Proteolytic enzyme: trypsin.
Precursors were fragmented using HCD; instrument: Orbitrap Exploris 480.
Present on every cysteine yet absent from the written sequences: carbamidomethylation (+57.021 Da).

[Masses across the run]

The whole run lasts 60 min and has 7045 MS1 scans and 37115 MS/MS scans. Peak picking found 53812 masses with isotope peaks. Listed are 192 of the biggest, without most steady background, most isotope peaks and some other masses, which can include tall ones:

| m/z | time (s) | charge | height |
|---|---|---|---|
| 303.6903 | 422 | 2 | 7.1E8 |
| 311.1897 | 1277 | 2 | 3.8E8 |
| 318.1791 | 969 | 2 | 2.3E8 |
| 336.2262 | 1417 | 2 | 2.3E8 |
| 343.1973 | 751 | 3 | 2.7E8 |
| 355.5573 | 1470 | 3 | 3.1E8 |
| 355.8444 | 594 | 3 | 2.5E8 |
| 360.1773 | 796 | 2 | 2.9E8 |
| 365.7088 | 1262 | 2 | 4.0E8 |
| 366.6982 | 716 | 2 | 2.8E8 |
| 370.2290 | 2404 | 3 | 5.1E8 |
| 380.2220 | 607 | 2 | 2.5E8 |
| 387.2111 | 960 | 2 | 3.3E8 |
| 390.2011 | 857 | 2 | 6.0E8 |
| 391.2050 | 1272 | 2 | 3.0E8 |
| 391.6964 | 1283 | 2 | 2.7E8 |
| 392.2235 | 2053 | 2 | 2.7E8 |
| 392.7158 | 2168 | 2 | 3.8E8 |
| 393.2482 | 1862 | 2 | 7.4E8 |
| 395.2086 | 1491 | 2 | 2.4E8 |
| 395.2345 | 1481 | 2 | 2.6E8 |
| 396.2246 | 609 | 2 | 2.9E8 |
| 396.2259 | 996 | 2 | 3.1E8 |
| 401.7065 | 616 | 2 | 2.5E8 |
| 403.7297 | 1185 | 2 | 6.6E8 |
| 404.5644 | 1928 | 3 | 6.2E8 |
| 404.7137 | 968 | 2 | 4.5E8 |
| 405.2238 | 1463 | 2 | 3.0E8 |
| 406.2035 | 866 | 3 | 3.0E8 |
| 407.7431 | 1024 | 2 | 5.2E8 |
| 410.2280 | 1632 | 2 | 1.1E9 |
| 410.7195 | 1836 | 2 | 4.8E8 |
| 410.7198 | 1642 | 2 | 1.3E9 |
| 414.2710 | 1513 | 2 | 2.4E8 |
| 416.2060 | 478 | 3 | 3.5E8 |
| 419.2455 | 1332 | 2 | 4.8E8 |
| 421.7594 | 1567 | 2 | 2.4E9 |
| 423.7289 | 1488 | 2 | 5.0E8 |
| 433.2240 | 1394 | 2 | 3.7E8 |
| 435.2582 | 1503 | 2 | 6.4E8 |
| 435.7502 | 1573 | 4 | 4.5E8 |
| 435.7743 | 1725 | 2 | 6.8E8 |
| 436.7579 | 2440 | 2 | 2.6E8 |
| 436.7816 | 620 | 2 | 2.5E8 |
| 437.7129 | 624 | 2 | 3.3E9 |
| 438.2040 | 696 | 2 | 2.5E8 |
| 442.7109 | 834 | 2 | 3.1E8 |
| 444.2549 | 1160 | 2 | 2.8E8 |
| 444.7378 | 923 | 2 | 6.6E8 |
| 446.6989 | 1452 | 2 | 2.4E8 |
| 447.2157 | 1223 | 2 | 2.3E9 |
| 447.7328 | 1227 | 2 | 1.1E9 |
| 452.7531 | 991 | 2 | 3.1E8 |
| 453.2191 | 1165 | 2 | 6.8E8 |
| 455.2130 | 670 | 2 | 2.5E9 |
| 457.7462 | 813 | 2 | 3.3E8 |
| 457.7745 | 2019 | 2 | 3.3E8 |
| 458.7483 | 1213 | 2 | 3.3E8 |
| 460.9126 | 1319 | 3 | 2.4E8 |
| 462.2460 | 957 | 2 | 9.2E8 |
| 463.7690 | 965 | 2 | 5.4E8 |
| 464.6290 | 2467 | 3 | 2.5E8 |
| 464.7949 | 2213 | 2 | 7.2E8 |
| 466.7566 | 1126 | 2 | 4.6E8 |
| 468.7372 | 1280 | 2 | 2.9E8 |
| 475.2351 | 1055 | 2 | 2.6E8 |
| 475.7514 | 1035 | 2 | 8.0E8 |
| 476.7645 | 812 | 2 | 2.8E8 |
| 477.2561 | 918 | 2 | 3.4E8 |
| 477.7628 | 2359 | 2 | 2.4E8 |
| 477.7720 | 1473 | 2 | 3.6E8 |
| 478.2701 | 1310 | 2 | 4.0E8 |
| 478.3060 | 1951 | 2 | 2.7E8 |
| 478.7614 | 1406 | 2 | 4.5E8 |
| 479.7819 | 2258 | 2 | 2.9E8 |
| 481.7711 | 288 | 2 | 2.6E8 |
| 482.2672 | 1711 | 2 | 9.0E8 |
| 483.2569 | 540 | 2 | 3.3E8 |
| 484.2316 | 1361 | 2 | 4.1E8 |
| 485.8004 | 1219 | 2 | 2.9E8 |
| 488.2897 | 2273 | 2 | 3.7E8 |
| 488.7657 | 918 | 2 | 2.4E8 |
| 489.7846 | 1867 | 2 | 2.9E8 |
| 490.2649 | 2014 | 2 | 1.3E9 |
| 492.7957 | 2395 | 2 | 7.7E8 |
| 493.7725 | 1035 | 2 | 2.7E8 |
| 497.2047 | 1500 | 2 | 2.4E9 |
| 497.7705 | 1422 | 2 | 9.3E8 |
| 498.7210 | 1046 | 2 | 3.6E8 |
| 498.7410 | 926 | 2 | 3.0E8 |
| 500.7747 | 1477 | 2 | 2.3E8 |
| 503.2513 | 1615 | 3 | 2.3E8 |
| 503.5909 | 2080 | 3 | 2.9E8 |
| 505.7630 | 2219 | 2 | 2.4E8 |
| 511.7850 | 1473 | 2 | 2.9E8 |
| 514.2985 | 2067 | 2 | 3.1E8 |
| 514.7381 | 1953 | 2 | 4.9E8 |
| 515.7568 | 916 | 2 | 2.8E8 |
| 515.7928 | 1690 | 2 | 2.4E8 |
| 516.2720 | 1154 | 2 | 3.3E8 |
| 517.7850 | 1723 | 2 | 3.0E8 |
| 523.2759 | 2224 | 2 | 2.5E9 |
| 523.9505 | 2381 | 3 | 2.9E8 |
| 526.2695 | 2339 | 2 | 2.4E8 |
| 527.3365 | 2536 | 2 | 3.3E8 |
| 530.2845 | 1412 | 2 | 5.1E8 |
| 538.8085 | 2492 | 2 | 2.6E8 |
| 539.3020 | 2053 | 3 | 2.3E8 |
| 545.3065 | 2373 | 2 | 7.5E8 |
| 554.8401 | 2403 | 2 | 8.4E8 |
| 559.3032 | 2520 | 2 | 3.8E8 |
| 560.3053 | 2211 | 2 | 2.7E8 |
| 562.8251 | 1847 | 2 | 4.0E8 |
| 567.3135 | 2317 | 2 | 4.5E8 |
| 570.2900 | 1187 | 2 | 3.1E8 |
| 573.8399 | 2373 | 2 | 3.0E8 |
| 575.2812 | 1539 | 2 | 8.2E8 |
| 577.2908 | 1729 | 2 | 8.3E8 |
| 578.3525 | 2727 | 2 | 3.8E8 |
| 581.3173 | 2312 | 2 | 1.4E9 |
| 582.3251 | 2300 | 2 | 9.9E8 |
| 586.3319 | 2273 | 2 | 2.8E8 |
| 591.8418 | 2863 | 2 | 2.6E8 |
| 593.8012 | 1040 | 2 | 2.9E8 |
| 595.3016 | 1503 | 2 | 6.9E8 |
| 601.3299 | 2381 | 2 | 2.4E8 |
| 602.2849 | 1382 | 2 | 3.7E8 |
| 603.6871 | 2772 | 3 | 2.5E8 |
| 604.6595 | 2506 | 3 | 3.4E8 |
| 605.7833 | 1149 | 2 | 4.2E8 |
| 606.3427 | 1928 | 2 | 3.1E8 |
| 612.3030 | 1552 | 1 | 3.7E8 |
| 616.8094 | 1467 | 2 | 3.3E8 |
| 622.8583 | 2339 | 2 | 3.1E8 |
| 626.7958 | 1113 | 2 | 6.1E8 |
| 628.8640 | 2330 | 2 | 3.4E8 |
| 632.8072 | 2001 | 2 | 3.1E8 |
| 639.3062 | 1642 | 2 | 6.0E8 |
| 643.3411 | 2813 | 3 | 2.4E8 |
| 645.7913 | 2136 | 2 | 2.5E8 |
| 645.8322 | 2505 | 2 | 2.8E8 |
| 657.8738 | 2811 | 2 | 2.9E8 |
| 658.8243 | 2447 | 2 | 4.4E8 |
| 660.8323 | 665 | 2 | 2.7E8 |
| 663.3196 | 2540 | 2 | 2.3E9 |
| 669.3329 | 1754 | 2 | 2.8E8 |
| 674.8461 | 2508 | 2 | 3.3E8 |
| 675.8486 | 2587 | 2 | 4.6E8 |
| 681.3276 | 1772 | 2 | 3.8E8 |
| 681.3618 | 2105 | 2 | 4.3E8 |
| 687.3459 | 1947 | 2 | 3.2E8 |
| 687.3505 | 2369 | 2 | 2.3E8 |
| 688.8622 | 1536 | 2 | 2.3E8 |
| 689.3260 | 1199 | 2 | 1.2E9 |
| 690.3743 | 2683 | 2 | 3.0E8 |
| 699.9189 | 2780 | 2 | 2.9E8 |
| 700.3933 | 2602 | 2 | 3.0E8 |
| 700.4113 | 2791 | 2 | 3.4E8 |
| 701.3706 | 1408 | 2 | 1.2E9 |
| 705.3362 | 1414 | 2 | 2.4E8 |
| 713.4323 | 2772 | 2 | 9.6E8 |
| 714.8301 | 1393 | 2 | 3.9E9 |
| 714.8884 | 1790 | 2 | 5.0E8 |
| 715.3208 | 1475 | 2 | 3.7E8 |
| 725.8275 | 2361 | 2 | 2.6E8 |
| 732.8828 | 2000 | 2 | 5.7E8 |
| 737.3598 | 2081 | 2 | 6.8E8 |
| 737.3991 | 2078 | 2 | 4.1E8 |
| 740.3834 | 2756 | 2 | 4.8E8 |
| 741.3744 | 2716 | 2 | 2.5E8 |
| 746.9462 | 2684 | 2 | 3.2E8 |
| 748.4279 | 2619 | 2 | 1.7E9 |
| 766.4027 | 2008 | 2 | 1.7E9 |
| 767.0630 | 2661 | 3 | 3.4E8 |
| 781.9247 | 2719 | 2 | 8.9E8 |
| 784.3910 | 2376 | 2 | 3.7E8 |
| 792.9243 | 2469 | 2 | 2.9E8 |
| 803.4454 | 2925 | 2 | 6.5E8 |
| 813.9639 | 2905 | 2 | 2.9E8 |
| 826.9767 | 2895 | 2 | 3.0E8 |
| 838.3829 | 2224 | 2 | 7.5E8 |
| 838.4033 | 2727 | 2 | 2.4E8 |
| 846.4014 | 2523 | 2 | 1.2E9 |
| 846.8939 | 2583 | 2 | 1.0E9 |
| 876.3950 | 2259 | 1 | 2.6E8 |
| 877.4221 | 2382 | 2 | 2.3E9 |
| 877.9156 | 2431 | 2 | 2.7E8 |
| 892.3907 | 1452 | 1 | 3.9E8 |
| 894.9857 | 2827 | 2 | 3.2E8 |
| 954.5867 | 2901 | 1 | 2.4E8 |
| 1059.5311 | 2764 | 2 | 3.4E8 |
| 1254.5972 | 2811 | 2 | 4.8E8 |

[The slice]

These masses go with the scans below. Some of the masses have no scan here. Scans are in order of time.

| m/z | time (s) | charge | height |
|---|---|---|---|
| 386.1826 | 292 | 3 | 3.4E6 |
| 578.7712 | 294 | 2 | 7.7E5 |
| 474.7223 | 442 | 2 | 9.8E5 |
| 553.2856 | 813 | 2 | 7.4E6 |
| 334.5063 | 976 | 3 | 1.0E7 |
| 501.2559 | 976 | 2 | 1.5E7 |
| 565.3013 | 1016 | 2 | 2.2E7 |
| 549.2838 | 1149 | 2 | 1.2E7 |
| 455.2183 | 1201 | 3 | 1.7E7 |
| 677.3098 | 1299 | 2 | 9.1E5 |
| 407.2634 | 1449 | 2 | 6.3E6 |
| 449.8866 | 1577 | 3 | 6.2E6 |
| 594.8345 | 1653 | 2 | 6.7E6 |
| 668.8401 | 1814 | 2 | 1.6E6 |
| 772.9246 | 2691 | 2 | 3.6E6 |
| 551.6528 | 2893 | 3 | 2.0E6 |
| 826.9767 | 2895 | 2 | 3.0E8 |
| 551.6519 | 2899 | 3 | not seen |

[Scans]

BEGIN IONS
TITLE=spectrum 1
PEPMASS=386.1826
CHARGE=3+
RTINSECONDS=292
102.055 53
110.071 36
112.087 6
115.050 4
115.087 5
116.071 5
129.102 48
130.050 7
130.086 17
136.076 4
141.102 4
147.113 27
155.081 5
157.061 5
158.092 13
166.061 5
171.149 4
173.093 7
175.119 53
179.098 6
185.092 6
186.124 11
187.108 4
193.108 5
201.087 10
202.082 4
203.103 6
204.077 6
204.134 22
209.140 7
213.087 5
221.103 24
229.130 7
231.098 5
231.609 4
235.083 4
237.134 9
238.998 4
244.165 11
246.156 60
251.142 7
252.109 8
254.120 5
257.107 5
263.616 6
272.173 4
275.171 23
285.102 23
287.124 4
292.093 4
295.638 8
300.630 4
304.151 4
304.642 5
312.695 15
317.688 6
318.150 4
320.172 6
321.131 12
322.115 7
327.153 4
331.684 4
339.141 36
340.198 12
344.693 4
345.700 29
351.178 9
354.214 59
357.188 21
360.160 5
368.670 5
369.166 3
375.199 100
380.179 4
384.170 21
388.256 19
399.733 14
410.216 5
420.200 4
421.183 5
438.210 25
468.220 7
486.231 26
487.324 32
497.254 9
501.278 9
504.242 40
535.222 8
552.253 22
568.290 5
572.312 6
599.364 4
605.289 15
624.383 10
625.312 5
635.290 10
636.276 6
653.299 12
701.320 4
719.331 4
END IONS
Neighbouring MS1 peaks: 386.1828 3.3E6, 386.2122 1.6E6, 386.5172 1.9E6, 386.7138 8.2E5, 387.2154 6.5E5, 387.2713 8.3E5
Candidate: SNHVNTEEAR (confident, 99%)
Ion assignments:
| m/z | ion |
|---|---|
| 102.055 | Imm-E |
| 110.071 | Imm-H |
| 112.087 | Imm-R-NH3 |
| 158.092 | y1-NH3+ |
| 173.093 | internal-EA-CO |
| 175.119 | y1+ |
| 179.098 | y3-H2O++ |
| 201.087 | internal-EA |
| 202.082 | b2+ |
| 203.103 | internal-TE-CO |
| 209.140 | internal-HV-CO |
| 213.087 | internal-TE-H2O |
| 229.130 | y2-NH3+ |
| 231.098 | internal-TE |
| 237.134 | internal-HV |
| 246.156 | y2+ |
| 252.109 | internal-NH |
| 318.150 | b6-H2O++ |
| 321.131 | b3-H2O+ |
| 322.115 | b3-NH3+ |
| 327.153 | b6++ |
| 339.141 | b3+ |
| 351.178 | internal-NHV |
| 357.188 | y3-H2O+ |
| 375.199 | y3+ |
| 380.179 | precursor-H2O+++ |
| 410.216 | a4+ |
| 420.200 | b4-H2O+ |
| 421.183 | b4-NH3+ |
| 438.210 | b4+ |
| 486.231 | y4-H2O+ |
| 504.242 | y4+ |
| 535.222 | b5-NH3+ |
| 552.253 | b5+ |
| 605.289 | y5+ |
| 635.290 | b6-H2O+ |
| 636.276 | b6-NH3+ |
| 653.299 | b6+ |
| 701.320 | y6-H2O+ |
| 719.331 | y6+ |

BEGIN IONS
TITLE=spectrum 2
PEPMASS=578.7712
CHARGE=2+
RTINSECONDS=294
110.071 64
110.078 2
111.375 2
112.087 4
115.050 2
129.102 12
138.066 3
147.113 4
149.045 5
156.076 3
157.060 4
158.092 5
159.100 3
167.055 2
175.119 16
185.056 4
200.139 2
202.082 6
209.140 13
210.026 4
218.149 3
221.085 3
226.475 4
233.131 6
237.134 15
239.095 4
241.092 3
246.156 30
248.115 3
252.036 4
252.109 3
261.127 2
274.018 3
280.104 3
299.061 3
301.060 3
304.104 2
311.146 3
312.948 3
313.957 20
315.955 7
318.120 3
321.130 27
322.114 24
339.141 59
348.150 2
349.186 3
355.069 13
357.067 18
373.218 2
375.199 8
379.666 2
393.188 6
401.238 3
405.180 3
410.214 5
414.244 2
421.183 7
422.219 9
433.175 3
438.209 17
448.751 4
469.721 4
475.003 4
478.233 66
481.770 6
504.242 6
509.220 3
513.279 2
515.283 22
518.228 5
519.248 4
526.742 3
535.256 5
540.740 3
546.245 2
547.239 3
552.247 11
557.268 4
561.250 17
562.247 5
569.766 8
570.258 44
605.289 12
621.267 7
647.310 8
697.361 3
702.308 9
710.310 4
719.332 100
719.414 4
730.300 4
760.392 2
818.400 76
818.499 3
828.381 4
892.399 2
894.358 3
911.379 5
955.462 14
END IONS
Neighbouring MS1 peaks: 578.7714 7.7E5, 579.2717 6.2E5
The same neutral mass as scan 1, in a different charge state and at about the same time. Shared peaks include scan 1's b4+, b5+, y1+, y2+, y3+, y4+, y5+ and y6+.
Candidate: SNHVNTEEAR (confident, 99%)
Ion assignments:
| m/z | ion |
|---|---|
| 110.071 | Imm-H |
| 112.087 | Imm-R-NH3 |
| 158.092 | y1-NH3+ |
| 175.119 | y1+ |
| 185.056 | b2-NH3+ |
| 202.082 | b2+ |
| 209.140 | internal-HV-CO |
| 237.134 | internal-HV |
| 246.156 | y2+ |
| 252.109 | internal-NH |
| 311.146 | a3+ |
| 321.130 | b3-H2O+ |
| 322.114 | b3-NH3+ |
| 339.141 | b3+ |
| 375.199 | y3+ |
| 410.214 | a4+ |
| 421.183 | b4-NH3+ |
| 438.209 | b4+ |
| 469.721 | y8-NH3++ |
| 478.233 | y8++ |
| 504.242 | y4+ |
| 526.742 | y9-NH3++ |
| 535.256 | y9++ |
| 552.247 | b5+ |
| 569.766 | precursor-H2O++ |
| 570.258 | precursor-NH3++ |
| 605.289 | y5+ |
| 702.308 | y6-NH3+ |
| 719.332 | y6+ |
| 818.400 | y7+ |
| 894.358 | b8-NH3+ |
| 911.379 | b8+ |
| 955.462 | y8+ |

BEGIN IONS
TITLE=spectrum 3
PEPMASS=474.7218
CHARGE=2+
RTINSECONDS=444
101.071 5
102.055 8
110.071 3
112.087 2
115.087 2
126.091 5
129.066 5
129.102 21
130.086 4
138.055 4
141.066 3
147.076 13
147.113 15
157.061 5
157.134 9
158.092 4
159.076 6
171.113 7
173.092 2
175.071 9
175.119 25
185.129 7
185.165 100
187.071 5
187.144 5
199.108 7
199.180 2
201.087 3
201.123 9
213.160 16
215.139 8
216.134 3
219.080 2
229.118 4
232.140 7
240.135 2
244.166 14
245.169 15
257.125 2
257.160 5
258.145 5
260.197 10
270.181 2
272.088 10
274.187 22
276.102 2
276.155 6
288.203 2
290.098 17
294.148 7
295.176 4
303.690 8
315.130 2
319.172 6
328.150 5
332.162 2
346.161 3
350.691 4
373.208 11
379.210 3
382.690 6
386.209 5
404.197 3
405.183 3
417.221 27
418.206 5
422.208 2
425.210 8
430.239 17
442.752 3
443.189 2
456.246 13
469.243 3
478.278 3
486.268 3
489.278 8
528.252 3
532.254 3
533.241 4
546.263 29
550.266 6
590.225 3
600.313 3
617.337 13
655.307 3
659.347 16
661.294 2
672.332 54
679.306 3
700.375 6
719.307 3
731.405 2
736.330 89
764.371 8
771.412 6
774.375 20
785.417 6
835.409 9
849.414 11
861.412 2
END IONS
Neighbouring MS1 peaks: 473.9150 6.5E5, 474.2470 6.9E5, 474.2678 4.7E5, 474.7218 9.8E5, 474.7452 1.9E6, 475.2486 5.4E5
Candidate: SSDLEGQGR (confident, 99%)
Ion assignments:
| m/z | ion |
|---|---|
| 101.071 | Imm-Q |
| 102.055 | Imm-E |
| 112.087 | Imm-R-NH3 |
| 147.076 | a2+ |
| 157.061 | b2-H2O+ |
| 158.092 | y1-NH3+ |
| 175.071 | b2+ |
| 175.119 | y1+ |
| 232.140 | y2+ |
| 272.088 | b3-H2O+ |
| 290.098 | b3+ |
| 315.130 | internal-EGQ |
| 417.221 | y4+ |
| 528.252 | y5-H2O+ |
| 546.263 | y5+ |
| 659.347 | y6+ |
| 774.375 | y7+ |
| 861.412 | y8+ |

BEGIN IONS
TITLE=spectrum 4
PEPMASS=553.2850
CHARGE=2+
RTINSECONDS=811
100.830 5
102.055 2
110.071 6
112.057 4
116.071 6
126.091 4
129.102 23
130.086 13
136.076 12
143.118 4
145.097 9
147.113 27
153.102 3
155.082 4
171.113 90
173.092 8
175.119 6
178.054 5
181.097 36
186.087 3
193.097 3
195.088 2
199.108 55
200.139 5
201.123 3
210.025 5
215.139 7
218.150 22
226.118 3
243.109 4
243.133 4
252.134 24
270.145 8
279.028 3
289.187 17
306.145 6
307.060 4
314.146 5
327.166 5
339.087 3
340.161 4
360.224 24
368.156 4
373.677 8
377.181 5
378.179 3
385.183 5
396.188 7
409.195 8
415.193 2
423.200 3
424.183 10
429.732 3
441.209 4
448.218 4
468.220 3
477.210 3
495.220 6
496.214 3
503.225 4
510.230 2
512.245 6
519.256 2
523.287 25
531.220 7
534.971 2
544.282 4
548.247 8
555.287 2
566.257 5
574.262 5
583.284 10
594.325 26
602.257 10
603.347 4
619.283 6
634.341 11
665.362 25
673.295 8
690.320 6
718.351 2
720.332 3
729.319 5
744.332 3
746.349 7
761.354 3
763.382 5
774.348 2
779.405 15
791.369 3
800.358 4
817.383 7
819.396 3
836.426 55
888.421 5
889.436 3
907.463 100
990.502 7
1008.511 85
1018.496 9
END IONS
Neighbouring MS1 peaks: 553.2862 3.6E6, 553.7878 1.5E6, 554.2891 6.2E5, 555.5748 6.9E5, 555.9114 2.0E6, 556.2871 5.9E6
Candidate: PTAGNAAYAAAK (confident, 99%)
Ion assignments:
| m/z | ion |
|---|---|
| 129.102 | y1-H2O+ |
| 130.086 | y1-NH3+ |
| 136.076 | Imm-Y |
| 145.097 | internal-TA-CO |
| 147.113 | y1+ |
| 155.082 | internal-TA-H2O |
| 171.113 | a2+ |
| 173.092 | internal-TA |
| 181.097 | b2-H2O+ |
| 186.087 | internal-NA |
| 199.108 | b2+ |
| 200.139 | y2-H2O+ |
| 201.123 | y2-NH3+ |
| 218.150 | y2+ |
| 243.109 | internal-AGN |
| 252.134 | b3-H2O+ |
| 270.145 | b3+ |
| 289.187 | y3+ |
| 306.145 | internal-AAY |
| 314.146 | internal-AGNA |
| 327.166 | b4+ |
| 360.224 | y4+ |
| 377.181 | internal-AAYA |
| 423.200 | b5-H2O+ |
| 424.183 | b5-NH3+ |
| 441.209 | b5+ |
| 495.220 | b6-NH3+ |
| 512.245 | b6+ |
| 523.287 | y5+ |
| 544.282 | precursor-H2O++ |
| 555.287 | a7+ |
| 566.257 | b7-NH3+ |
| 583.284 | b7+ |
| 594.325 | y6+ |
| 665.362 | y7+ |
| 718.351 | a8+ |
| 729.319 | b8-NH3+ |
| 746.349 | b8+ |
| 779.405 | y8+ |
| 800.358 | b9-NH3+ |
| 817.383 | b9+ |
| 819.396 | y9-NH3+ |
| 836.426 | y9+ |
| 888.421 | b10+ |
| 907.463 | y10+ |
| 990.502 | y11-H2O+ |
| 1008.511 | y11+ |

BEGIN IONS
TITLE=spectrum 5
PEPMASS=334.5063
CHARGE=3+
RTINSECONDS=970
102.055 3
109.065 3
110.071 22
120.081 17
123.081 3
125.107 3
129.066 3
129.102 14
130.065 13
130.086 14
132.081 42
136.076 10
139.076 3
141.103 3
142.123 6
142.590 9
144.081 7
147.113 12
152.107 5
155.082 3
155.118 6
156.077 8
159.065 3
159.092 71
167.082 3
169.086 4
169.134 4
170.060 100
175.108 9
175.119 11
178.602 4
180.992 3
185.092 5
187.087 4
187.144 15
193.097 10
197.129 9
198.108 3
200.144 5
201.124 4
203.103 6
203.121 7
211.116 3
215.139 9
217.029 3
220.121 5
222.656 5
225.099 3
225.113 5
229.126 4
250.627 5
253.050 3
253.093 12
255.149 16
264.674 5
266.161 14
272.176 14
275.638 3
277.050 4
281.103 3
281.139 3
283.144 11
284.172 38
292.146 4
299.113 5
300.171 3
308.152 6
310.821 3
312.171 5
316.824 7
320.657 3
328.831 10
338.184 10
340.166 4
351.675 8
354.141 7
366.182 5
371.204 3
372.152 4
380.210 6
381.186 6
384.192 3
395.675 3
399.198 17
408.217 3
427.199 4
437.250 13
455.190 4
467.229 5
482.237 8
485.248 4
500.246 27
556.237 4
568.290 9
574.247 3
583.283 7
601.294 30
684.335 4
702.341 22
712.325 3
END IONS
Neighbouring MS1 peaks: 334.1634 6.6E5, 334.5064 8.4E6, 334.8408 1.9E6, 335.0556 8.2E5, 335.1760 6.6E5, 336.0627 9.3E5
Candidate: WLTTTDHK (confident, 99%)
Ion assignments:
| m/z | ion |
|---|---|
| 110.071 | Imm-H |
| 129.102 | y1-H2O+ |
| 130.086 | y1-NH3+ |
| 142.590 | y2++ |
| 147.113 | y1+ |
| 159.092 | Imm-W |
| 250.627 | y4++ |
| 266.161 | y2-H2O+ |
| 272.176 | a2+ |
| 284.172 | y2+ |
| 292.146 | y5-H2O++ |
| 300.171 | b2+ |
| 328.831 | precursor-NH3+++ |
| 351.675 | y6++ |
| 354.141 | internal-TDH |
| 381.186 | y3-H2O+ |
| 399.198 | y3+ |
| 408.217 | y7++ |
| 455.190 | internal-TTDH |
| 482.237 | y4-H2O+ |
| 500.246 | y4+ |
| 583.283 | y5-H2O+ |
| 601.294 | y5+ |
| 684.335 | y6-H2O+ |
| 702.341 | y6+ |

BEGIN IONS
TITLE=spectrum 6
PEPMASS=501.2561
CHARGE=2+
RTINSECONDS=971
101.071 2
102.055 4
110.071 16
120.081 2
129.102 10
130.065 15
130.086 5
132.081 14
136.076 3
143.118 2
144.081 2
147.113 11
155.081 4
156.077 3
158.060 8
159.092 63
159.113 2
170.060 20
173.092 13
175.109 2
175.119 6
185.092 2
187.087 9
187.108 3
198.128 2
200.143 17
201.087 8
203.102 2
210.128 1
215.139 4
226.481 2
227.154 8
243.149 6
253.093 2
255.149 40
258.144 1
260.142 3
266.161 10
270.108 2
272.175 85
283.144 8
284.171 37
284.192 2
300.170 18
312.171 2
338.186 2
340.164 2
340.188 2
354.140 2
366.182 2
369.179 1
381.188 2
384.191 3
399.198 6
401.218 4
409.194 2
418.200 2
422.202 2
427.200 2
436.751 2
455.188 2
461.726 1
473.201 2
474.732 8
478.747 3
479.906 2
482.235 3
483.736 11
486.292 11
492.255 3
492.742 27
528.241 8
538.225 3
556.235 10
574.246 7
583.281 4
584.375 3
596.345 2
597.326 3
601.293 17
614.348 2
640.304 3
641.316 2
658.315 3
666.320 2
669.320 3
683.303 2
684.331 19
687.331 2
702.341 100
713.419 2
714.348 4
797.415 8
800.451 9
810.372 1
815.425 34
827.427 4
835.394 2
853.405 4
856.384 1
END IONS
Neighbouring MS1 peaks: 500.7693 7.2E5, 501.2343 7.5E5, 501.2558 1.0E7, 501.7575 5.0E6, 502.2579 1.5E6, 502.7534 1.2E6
The same neutral mass as scan 5, at another charge and at about the same time. Shared peaks include scan 5's b2+, y1+, y2+, y3+, y5+ and y6+.
Candidate: WLTTTDHK (confident, 99%)
Ion assignments:
| m/z | ion |
|---|---|
| 110.071 | Imm-H |
| 129.102 | y1-H2O+ |
| 130.086 | y1-NH3+ |
| 147.113 | y1+ |
| 159.092 | Imm-W |
| 175.109 | internal-TT-CO |
| 185.092 | internal-TT-H2O |
| 203.102 | internal-TT |
| 215.139 | internal-LT |
| 253.093 | internal-DH |
| 266.161 | y2-H2O+ |
| 272.175 | a2+ |
| 284.171 | y2+ |
| 300.170 | b2+ |
| 354.140 | internal-TDH |
| 381.188 | y3-H2O+ |
| 399.198 | y3+ |
| 401.218 | b3+ |
| 455.188 | internal-TTDH |
| 482.235 | y4-H2O+ |
| 492.255 | precursor-H2O++ |
| 492.742 | precursor-NH3++ |
| 583.281 | y5-H2O+ |
| 601.293 | y5+ |
| 684.331 | y6-H2O+ |
| 702.341 | y6+ |
| 797.415 | y7-H2O+ |
| 815.425 | y7+ |

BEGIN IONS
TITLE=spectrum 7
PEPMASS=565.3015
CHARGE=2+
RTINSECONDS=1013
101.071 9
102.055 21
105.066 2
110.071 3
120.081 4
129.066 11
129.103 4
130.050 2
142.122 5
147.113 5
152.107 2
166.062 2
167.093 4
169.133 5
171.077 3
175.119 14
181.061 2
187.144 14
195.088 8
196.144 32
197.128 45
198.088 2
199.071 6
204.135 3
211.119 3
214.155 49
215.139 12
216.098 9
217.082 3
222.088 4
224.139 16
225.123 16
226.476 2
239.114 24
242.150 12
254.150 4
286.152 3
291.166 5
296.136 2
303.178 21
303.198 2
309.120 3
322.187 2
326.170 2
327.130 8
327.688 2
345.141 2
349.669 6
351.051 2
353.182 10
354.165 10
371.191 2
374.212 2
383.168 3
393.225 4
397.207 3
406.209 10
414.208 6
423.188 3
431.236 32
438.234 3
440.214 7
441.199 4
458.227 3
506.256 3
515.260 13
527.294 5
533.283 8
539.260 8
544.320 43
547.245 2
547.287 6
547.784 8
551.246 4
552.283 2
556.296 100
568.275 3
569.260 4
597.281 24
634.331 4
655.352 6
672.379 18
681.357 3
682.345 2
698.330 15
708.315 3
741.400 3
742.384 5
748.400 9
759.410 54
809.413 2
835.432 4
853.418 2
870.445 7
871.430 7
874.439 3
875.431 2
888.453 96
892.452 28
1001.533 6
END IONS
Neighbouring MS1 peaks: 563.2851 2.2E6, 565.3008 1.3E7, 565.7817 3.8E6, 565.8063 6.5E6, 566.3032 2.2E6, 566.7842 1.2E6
Candidate: QIESQLQQR (confident, 99%)
Ion assignments:
| m/z | ion |
|---|---|
| 101.071 | a1+ |
| 102.055 | Imm-E |
| 175.119 | y1+ |
| 198.088 | internal-SQ-H2O |
| 199.071 | internal-ES-H2O |
| 214.155 | a2+ |
| 216.098 | internal-SQ |
| 217.082 | internal-ES |
| 224.139 | b2-H2O+ |
| 225.123 | b2-NH3+ |
| 242.150 | b2+ |
| 286.152 | y2-NH3+ |
| 303.178 | y2+ |
| 327.130 | internal-ESQ-H2O |
| 345.141 | internal-ESQ |
| 353.182 | b3-H2O+ |
| 354.165 | b3-NH3+ |
| 371.191 | b3+ |
| 414.208 | y3-NH3+ |
| 431.236 | y3+ |
| 440.214 | b4-H2O+ |
| 441.199 | b4-NH3+ |
| 458.227 | b4+ |
| 527.294 | y4-NH3+ |
| 544.320 | y4+ |
| 556.296 | precursor-H2O++ |
| 568.275 | b5-H2O+ |
| 569.260 | b5-NH3+ |
| 655.352 | y5-NH3+ |
| 672.379 | y5+ |
| 681.357 | b6-H2O+ |
| 682.345 | b6-NH3+ |
| 741.400 | y6-H2O+ |
| 742.384 | y6-NH3+ |
| 759.410 | y6+ |
| 809.413 | b7-H2O+ |
| 870.445 | y7-H2O+ |
| 871.430 | y7-NH3+ |
| 888.453 | y7+ |
| 1001.533 | y8+ |

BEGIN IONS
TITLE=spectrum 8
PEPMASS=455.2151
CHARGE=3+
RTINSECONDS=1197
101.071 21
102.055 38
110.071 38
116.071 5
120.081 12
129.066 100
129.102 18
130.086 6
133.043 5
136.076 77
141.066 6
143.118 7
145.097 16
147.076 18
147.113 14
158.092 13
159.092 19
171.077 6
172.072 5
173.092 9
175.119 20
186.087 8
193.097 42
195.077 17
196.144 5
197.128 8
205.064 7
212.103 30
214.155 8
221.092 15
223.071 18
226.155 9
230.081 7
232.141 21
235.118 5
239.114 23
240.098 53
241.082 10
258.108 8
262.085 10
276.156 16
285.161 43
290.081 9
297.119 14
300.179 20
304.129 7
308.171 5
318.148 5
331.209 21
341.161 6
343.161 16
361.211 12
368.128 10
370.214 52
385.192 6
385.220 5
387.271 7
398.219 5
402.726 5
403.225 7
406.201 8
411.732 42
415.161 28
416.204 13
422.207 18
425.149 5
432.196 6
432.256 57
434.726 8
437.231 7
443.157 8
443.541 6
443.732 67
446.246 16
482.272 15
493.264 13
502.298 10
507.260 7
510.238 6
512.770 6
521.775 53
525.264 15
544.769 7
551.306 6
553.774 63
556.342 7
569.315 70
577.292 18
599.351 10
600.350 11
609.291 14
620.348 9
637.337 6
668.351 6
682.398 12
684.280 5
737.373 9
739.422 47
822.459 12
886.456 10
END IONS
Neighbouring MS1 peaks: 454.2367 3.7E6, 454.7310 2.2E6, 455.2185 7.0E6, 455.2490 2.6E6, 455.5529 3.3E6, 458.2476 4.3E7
Candidate: EQGYM(+15.99)GLHTVGR (fairly confident, 90%)
Ion assignments:
| m/z | ion |
|---|---|
| 101.071 | Imm-Q |
| 102.055 | a1+ |
| 110.071 | Imm-H |
| 136.076 | Imm-Y |
| 158.092 | y1-NH3+ |
| 175.119 | y1+ |
| 186.087 | internal-QG |
| 193.097 | internal-GY-CO |
| 205.064 | internal-M(+15.99)G |
| 221.092 | internal-GY |
| 232.141 | y2+ |
| 239.114 | internal-HT |
| 240.098 | b2-H2O+ |
| 241.082 | b2-NH3+ |
| 258.108 | b2+ |
| 276.156 | y5-H2O++ |
| 285.161 | y5++ |
| 297.119 | b3-H2O+ |
| 308.171 | internal-GLH |
| 318.148 | internal-M(+15.99)GL |
| 331.209 | y3+ |
| 361.211 | y7-H2O++ |
| 368.128 | internal-GYM(+15.99) |
| 370.214 | y7++ |
| 411.732 | y8-CH4SO++ |
| 425.149 | internal-GYM(+15.99)G |
| 432.256 | y4+ |
| 434.726 | y8-H2O++ |
| 443.732 | y8++ |
| 493.264 | y9-CH4SO++ |
| 521.775 | y10-CH4SO++ |
| 525.264 | y9++ |
| 544.769 | y10-H2O++ |
| 551.306 | y5-H2O+ |
| 553.774 | y10++ |
| 569.315 | y5+ |
| 609.291 | y11-NH3++ |
| 682.398 | y6+ |
| 739.422 | y7+ |
| 822.459 | y8-CH4SO+ |
| 886.456 | y8+ |

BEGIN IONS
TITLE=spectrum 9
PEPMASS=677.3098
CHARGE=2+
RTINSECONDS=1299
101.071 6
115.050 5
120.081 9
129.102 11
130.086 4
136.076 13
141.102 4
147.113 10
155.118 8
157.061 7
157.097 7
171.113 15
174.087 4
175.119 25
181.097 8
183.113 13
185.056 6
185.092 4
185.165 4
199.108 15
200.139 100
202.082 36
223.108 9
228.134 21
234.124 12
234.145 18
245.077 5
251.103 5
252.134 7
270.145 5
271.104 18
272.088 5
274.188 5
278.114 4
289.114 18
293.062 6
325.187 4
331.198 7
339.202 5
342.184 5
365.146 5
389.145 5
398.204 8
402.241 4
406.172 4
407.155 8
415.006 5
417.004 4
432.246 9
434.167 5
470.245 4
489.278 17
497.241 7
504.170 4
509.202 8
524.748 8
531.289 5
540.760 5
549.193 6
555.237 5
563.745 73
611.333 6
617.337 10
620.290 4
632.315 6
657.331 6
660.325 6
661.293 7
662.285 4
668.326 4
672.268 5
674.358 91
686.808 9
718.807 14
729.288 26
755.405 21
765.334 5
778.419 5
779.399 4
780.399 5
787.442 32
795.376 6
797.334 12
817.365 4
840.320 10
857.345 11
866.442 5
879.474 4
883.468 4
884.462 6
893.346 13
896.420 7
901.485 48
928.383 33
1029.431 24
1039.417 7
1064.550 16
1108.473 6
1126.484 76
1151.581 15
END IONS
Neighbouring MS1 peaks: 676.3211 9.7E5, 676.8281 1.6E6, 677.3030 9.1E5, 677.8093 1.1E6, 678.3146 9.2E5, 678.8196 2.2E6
Candidate: NLPTAQGYCDSK (confident, 99%)
Ion assignments:
| m/z | ion |
|---|---|
| 101.071 | Imm-Q |
| 129.102 | y1-H2O+ |
| 130.086 | y1-NH3+ |
| 136.076 | Imm-Y |
| 147.113 | y1+ |
| 200.139 | a2+ |
| 228.134 | b2+ |
| 234.145 | y2+ |
| 252.134 | internal-PTA-H2O |
| 270.145 | internal-PTA |
| 325.187 | b3+ |
| 365.146 | y6++ |
| 398.204 | internal-PTAQ |
| 509.202 | y4+ |
| 555.237 | y10-NH3++ |
| 563.745 | y10++ |
| 620.290 | y11++ |
| 672.268 | y5+ |
| 729.288 | y6+ |
| 840.320 | y7-NH3+ |
| 857.345 | y7+ |
| 928.383 | y8+ |
| 1029.431 | y9+ |
| 1108.473 | y10-H2O+ |
| 1126.484 | y10+ |

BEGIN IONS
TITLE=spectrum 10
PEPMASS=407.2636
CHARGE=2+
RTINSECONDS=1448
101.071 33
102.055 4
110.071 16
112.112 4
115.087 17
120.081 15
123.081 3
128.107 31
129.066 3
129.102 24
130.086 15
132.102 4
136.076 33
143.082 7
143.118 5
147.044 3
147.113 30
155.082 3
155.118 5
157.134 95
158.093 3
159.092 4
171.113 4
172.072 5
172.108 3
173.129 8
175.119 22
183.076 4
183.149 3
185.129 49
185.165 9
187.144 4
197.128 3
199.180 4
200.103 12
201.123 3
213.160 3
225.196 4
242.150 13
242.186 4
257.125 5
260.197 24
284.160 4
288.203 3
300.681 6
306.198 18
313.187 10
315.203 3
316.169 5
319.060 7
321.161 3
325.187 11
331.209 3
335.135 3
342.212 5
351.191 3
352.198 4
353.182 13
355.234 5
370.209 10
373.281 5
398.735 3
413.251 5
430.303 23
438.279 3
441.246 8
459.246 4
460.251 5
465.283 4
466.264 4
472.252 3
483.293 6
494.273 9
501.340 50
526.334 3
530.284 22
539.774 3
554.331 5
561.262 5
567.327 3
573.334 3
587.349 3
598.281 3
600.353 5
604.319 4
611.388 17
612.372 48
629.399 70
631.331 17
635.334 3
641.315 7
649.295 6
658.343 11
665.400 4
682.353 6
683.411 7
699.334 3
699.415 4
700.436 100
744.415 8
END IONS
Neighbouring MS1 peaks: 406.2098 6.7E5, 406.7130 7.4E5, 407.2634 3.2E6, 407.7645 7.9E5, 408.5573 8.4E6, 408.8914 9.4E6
Candidate: LAQAGLLK (confident, 99%)
Ion assignments:
| m/z | ion |
|---|---|
| 101.071 | Imm-Q |
| 129.066 | internal-AG |
| 129.102 | y1-H2O+ |
| 130.086 | y1-NH3+ |
| 143.118 | internal-GL-CO |
| 147.113 | y1+ |
| 157.134 | a2+ |
| 171.113 | internal-GL |
| 172.108 | internal-AQ-CO |
| 185.129 | b2+ |
| 200.103 | internal-AQ |
| 242.150 | internal-AGL |
| 242.186 | y2-H2O+ |
| 257.125 | internal-QAG |
| 260.197 | y2+ |
| 313.187 | b3+ |
| 315.203 | y6++ |
| 342.212 | y7-NH3++ |
| 355.234 | internal-AGLL |
| 370.209 | internal-QAGL |
| 373.281 | y3+ |
| 413.251 | a5+ |
| 430.303 | y4+ |
| 441.246 | b5+ |
| 501.340 | y5+ |
| 526.334 | a6+ |
| 554.331 | b6+ |
| 612.372 | y6-NH3+ |
| 629.399 | y6+ |
| 683.411 | y7-NH3+ |
| 700.436 | y7+ |

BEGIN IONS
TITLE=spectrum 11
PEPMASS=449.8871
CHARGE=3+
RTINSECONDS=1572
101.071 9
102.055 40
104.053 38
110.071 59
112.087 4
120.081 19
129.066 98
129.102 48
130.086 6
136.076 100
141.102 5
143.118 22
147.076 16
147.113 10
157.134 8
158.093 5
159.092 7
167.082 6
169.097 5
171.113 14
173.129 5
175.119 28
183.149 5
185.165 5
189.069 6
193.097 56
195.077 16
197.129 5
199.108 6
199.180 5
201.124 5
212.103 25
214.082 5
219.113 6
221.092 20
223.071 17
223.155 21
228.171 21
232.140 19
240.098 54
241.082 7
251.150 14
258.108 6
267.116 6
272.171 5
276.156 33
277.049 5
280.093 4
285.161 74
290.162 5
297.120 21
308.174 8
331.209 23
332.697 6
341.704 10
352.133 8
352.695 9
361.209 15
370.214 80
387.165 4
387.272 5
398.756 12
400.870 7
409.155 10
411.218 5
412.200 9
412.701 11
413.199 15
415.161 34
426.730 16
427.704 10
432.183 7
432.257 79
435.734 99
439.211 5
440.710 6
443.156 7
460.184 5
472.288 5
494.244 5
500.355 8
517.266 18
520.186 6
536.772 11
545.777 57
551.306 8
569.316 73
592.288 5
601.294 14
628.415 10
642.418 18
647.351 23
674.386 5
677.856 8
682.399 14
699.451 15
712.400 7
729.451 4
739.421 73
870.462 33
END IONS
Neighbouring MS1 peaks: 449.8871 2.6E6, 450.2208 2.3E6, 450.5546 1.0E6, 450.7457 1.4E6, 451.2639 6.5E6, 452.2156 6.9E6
Against scan 8, the neutral mass is about 15.98 Da lighter. Recurring here: scan 8's y2+, y3+, y4+, y5+, y5++, y6+, y7+ and y7++. Shifted by that mass, divided by the ion's charge: that scan's y8+ to 870.462, y8++ to 435.734, y9++ to 517.266, y10++ to 545.777.
Candidate: EQGYMGLHTVGR (confident, 99%)
Ion assignments:
| m/z | ion |
|---|---|
| 101.071 | Imm-Q |
| 102.055 | a1+ |
| 104.053 | Imm-M |
| 110.071 | Imm-H |
| 112.087 | Imm-R-NH3 |
| 136.076 | Imm-Y |
| 143.118 | internal-GL-CO |
| 158.093 | y1-NH3+ |
| 171.113 | internal-GL |
| 173.129 | internal-TV-CO |
| 175.119 | y1+ |
| 189.069 | internal-MG |
| 193.097 | internal-GY-CO |
| 201.124 | internal-TV |
| 221.092 | internal-GY |
| 223.155 | internal-LH-CO |
| 232.140 | y2+ |
| 240.098 | b2-H2O+ |
| 241.082 | b2-NH3+ |
| 251.150 | internal-LH |
| 258.108 | b2+ |
| 276.156 | y5-H2O++ |
| 285.161 | y5++ |
| 297.120 | b3-H2O+ |
| 308.174 | internal-GLH |
| 331.209 | y3+ |
| 332.697 | y6-H2O++ |
| 341.704 | y6++ |
| 352.133 | internal-GYM |
| 361.209 | y7-H2O++ |
| 370.214 | y7++ |
| 409.155 | internal-GYMG |
| 426.730 | y8-H2O++ |
| 432.257 | y4+ |
| 435.734 | y8++ |
| 439.211 | internal-MGLH |
| 460.184 | b4-H2O+ |
| 517.266 | y9++ |
| 536.772 | y10-H2O++ |
| 545.777 | y10++ |
| 551.306 | y5-H2O+ |
| 569.316 | y5+ |
| 601.294 | y11-NH3++ |
| 682.399 | y6+ |
| 739.421 | y7+ |
| 870.462 | y8+ |
Another precursor seems to contribute: TPAQIVLR [z=2] - b2+ 199.108, y3+ 387.272, y4+ 500.355, y5+ 628.415, y6+ 699.451

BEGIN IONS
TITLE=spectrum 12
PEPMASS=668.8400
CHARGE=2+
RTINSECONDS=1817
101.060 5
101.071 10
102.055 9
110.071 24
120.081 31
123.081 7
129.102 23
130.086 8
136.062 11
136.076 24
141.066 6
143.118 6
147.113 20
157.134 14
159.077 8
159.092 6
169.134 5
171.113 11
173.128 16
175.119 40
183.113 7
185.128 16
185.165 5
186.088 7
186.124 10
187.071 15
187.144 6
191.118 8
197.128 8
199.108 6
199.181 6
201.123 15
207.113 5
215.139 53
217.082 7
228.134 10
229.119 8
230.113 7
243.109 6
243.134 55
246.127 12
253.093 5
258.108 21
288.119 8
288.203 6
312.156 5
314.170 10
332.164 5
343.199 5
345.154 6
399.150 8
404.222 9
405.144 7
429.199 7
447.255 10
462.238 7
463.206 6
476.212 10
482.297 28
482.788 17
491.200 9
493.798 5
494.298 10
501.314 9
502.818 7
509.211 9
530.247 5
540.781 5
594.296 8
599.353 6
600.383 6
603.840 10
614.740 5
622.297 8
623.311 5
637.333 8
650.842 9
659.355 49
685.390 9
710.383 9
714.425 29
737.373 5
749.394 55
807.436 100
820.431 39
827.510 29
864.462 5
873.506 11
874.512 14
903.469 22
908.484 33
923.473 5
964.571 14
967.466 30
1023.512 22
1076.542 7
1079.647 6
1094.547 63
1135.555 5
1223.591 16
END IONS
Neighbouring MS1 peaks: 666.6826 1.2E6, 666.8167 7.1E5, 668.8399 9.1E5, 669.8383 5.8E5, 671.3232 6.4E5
Candidate: IEADTPGTYTLR (confident, 99%)
Ion assignments:
| m/z | ion |
|---|---|
| 102.055 | Imm-E |
| 136.076 | Imm-Y |
| 175.119 | y1+ |
| 215.139 | a2+ |
| 243.134 | b2+ |
| 288.119 | internal-ADT |
| 288.203 | y2+ |
| 314.170 | b3+ |
| 404.222 | y7++ |
| 429.199 | b4+ |
| 530.247 | b5+ |
| 710.383 | y6+ |
| 807.436 | y7+ |
| 908.484 | y8+ |
| 1023.512 | y9+ |
| 1076.542 | y10-H2O+ |
| 1094.547 | y10+ |
| 1223.591 | y11+ |

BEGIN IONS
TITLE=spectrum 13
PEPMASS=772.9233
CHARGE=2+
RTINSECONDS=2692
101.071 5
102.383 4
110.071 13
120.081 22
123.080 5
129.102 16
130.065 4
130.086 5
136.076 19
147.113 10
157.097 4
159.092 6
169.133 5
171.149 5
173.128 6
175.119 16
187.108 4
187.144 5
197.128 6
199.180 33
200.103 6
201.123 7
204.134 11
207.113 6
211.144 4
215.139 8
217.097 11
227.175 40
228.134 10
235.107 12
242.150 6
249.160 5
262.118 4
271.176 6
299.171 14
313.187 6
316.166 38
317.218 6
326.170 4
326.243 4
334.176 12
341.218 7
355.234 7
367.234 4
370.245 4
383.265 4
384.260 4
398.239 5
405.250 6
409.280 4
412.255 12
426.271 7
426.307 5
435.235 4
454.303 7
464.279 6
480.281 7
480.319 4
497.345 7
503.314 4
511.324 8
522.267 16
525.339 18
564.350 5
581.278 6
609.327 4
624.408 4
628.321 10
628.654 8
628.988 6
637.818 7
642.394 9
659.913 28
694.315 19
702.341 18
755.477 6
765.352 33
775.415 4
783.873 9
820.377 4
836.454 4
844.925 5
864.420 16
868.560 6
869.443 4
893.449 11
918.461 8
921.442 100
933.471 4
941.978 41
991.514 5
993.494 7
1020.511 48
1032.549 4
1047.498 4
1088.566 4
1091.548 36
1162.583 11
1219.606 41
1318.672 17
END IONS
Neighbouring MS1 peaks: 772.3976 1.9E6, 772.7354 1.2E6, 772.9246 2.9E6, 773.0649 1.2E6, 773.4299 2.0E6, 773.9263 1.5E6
Candidate: LLVGAAVGVAGDAFER (confident, 99%)
Ion assignments:
| m/z | ion |
|---|---|
| 120.081 | Imm-F |
| 129.102 | internal-VG-CO |
| 157.097 | internal-VG |
| 175.119 | y1+ |
| 199.180 | a2+ |
| 200.103 | internal-GAA |
| 227.175 | b2+ |
| 228.134 | internal-VGA |
| 242.150 | internal-AAV |
| 299.171 | internal-VGAA |
| 326.243 | b3+ |
| 341.218 | internal-LVGA |
| 383.265 | b4+ |
| 426.307 | a5+ |
| 454.303 | b5+ |
| 497.345 | a6+ |
| 522.267 | y4+ |
| 525.339 | b6+ |
| 624.408 | b7+ |
| 694.315 | y6+ |
| 765.352 | y7+ |
| 864.420 | y8+ |
| 921.442 | y9+ |
| 1020.511 | y10+ |
| 1091.548 | y11+ |
| 1162.583 | y12+ |
| 1219.606 | y13+ |
| 1318.672 | y14+ |

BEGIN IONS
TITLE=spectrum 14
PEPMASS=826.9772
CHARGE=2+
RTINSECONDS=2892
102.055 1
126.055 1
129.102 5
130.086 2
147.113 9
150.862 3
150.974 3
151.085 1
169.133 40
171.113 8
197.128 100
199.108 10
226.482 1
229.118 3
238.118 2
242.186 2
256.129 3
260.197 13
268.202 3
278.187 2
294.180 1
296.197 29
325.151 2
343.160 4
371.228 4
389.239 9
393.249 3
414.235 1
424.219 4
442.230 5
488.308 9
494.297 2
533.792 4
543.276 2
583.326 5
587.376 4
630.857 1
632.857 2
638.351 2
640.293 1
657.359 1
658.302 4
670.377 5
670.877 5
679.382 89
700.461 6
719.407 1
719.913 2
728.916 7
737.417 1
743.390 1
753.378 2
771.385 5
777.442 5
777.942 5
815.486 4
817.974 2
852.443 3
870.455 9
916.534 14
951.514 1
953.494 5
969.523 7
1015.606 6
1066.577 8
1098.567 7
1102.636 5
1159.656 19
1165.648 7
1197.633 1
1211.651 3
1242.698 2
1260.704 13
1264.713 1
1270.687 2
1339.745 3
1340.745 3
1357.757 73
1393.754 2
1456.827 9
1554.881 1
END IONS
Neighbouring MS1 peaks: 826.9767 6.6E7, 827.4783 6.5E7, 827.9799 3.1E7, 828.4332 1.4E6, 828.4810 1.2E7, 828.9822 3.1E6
Candidate: VPVPTGSVTDLVVELK (confident, 99%)
Ion assignments:
| m/z | ion |
|---|---|
| 102.055 | Imm-E |
| 129.102 | y1-H2O+ |
| 130.086 | y1-NH3+ |
| 147.113 | y1+ |
| 169.133 | a2+ |
| 171.113 | internal-PT-CO |
| 197.128 | b2+ |
| 199.108 | internal-PT |
| 229.118 | internal-DL |
| 238.118 | internal-PTG-H2O |
| 242.186 | y2-H2O+ |
| 256.129 | internal-PTG |
| 260.197 | y2+ |
| 268.202 | a3+ |
| 278.187 | b3-H2O+ |
| 294.180 | internal-PVP |
| 296.197 | b3+ |
| 343.160 | internal-PTGS |
| 371.228 | y3-H2O+ |
| 389.239 | y3+ |
| 393.249 | b4+ |
| 442.230 | internal-PTGSV |
| 488.308 | y4+ |
| 494.297 | b5+ |
| 543.276 | internal-PTGSVT |
| 587.376 | y5+ |
| 630.857 | y12++ |
| 638.351 | b7+ |
| 670.377 | y13-H2O++ |
| 670.877 | y13-H2O++ 13C |
| 679.382 | y13++ |
| 700.461 | y6+ |
| 719.407 | b8-H2O+ |
| 719.913 | y14-H2O++ |
| 728.916 | y14++ |
| 737.417 | b8+ |
| 777.442 | y15++ |
| 777.942 | y15++ 13C |
| 815.486 | y7+ |
| 817.974 | precursor-H2O++ |
| 916.534 | y8+ |
| 953.494 | b10+ |
| 1015.606 | y9+ |
| 1066.577 | b11+ |
| 1102.636 | y10+ |
| 1159.656 | y11+ |
| 1165.648 | b12+ |
| 1242.698 | y12-H2O+ |
| 1260.704 | y12+ |
| 1264.713 | b13+ |
| 1339.745 | y13-H2O+ |
| 1340.745 | y13-H2O+ 13C |
| 1357.757 | y13+ |
| 1393.754 | b14+ |
| 1456.827 | y14+ |

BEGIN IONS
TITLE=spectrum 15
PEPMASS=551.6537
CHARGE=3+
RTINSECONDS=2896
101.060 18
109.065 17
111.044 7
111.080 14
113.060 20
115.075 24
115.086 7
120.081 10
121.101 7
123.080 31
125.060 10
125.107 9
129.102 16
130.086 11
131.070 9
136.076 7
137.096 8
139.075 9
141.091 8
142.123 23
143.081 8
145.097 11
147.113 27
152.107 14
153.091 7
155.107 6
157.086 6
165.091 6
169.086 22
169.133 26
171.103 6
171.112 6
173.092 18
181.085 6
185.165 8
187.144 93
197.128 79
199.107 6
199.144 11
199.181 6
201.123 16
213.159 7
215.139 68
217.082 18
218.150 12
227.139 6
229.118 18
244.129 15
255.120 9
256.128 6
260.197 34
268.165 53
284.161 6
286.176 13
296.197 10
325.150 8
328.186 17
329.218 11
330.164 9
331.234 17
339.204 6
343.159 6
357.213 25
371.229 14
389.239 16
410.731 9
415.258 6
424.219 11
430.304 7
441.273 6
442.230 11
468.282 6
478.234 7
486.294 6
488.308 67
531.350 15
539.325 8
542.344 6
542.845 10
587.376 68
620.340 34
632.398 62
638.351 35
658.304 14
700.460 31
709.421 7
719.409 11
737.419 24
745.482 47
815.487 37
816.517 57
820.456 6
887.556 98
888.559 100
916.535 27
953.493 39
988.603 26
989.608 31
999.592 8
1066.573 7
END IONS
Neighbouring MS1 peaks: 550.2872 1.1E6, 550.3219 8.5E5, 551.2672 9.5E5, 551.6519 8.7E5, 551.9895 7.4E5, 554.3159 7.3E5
Same neutral mass as scan 14, in a different charge state and at about the same time. Shared peaks include scan 14's y1+, y2+, y3+, y4+, y5+, y6+, y7+ and y8+.
Candidate: VPVPTGSVTDLVVELK (confident, 99%)
Ion assignments:
| m/z | ion |
|---|---|
| 129.102 | y1-H2O+ |
| 130.086 | y1-NH3+ |
| 147.113 | y1+ |
| 169.133 | a2+ |
| 197.128 | b2+ |
| 244.129 | internal-GSV |
| 256.128 | internal-PTG |
| 260.197 | y2+ |
| 296.197 | b3+ |
| 328.186 | internal-DLV |
| 330.164 | internal-TDL |
| 343.159 | internal-PTGS |
| 371.229 | y3-H2O+ |
| 389.239 | y3+ |
| 441.273 | internal-LVVE |
| 442.230 | internal-PTGSV |
| 488.308 | y4+ |
| 587.376 | y5+ |
| 620.340 | b7-H2O+ |
| 638.351 | b7+ |
| 700.460 | y6+ |
| 709.421 | a8+ |
| 719.409 | b8-H2O+ |
| 737.419 | b8+ |
| 815.487 | y7+ |
| 820.456 | b9-H2O+ |
| 916.535 | y8+ |
| 953.493 | b10+ |
| 1066.573 | b11+ |

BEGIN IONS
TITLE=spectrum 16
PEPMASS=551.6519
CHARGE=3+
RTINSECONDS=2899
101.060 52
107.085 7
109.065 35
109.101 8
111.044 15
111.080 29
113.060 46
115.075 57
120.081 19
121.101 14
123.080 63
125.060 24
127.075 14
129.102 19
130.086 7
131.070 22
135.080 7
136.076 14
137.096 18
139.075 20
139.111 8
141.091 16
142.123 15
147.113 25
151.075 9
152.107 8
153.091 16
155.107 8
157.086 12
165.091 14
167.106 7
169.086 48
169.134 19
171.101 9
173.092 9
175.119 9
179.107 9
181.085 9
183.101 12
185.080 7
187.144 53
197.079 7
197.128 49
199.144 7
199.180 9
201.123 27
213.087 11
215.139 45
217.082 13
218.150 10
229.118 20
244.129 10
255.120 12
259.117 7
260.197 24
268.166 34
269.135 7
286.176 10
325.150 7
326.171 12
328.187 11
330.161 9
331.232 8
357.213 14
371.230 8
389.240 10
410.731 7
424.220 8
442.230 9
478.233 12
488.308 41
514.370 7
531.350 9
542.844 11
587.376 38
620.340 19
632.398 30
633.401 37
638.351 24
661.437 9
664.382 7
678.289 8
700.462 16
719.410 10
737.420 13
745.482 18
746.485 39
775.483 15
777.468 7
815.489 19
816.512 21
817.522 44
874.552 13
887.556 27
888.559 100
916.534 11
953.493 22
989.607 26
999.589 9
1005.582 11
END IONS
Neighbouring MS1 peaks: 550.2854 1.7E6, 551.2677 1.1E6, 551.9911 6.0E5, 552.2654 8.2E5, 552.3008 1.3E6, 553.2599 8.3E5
Same precursor as scan 15 and at about the same time. Recurring here: scan 15's y1+, y2+, y3+, y4+, y5+, y6+, y7+ and y8+.
Candidate: VPVPTGSVTDLVVELK (confident, 99%)
Ion assignments:
| m/z | ion |
|---|---|
| 129.102 | y1-H2O+ |
| 130.086 | y1-NH3+ |
| 147.113 | y1+ |
| 169.134 | a2+ |
| 197.128 | b2+ |
| 260.197 | y2+ |
| 371.230 | y3-H2O+ |
| 389.240 | y3+ |
| 488.308 | y4+ |
| 587.376 | y5+ |
| 620.340 | b7-H2O+ |
| 638.351 | b7+ |
| 700.462 | y6+ |
| 719.410 | b8-H2O+ |
| 737.420 | b8+ |
| 815.489 | y7+ |
| 916.534 | y8+ |
| 953.493 | b10+ |
Another precursor seems to contribute: EVVNFLLLR [z=2] - y1+ 175.119, b2+ 229.118, b3+ 328.187, b4+ 442.230, y4+ 514.370, y5+ 661.437, y6+ 775.483, y7+ 874.552

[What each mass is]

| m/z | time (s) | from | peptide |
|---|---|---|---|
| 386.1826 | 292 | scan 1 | SNHVNTEEAR |
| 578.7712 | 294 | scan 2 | SNHVNTEEAR |
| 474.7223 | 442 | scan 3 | SSDLEGQGR |
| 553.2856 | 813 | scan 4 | PTAGNAAYAAAK |
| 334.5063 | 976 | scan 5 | WLTTTDHK |
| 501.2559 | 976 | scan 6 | WLTTTDHK |
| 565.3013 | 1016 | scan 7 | QIESQLQQR |
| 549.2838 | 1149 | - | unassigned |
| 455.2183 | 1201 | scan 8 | EQGYM(+15.99)GLHTVGR |
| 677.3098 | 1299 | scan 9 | NLPTAQGYCDSK |
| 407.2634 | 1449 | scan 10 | LAQAGLLK |
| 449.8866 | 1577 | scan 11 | EQGYMGLHTVGR |
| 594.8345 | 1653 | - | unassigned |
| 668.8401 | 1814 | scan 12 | IEADTPGTYTLR |
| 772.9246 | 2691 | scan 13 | LLVGAAVGVAGDAFER |
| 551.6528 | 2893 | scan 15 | VPVPTGSVTDLVVELK |
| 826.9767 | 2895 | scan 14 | VPVPTGSVTDLVVELK |
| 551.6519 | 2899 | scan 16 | VPVPTGSVTDLVVELK |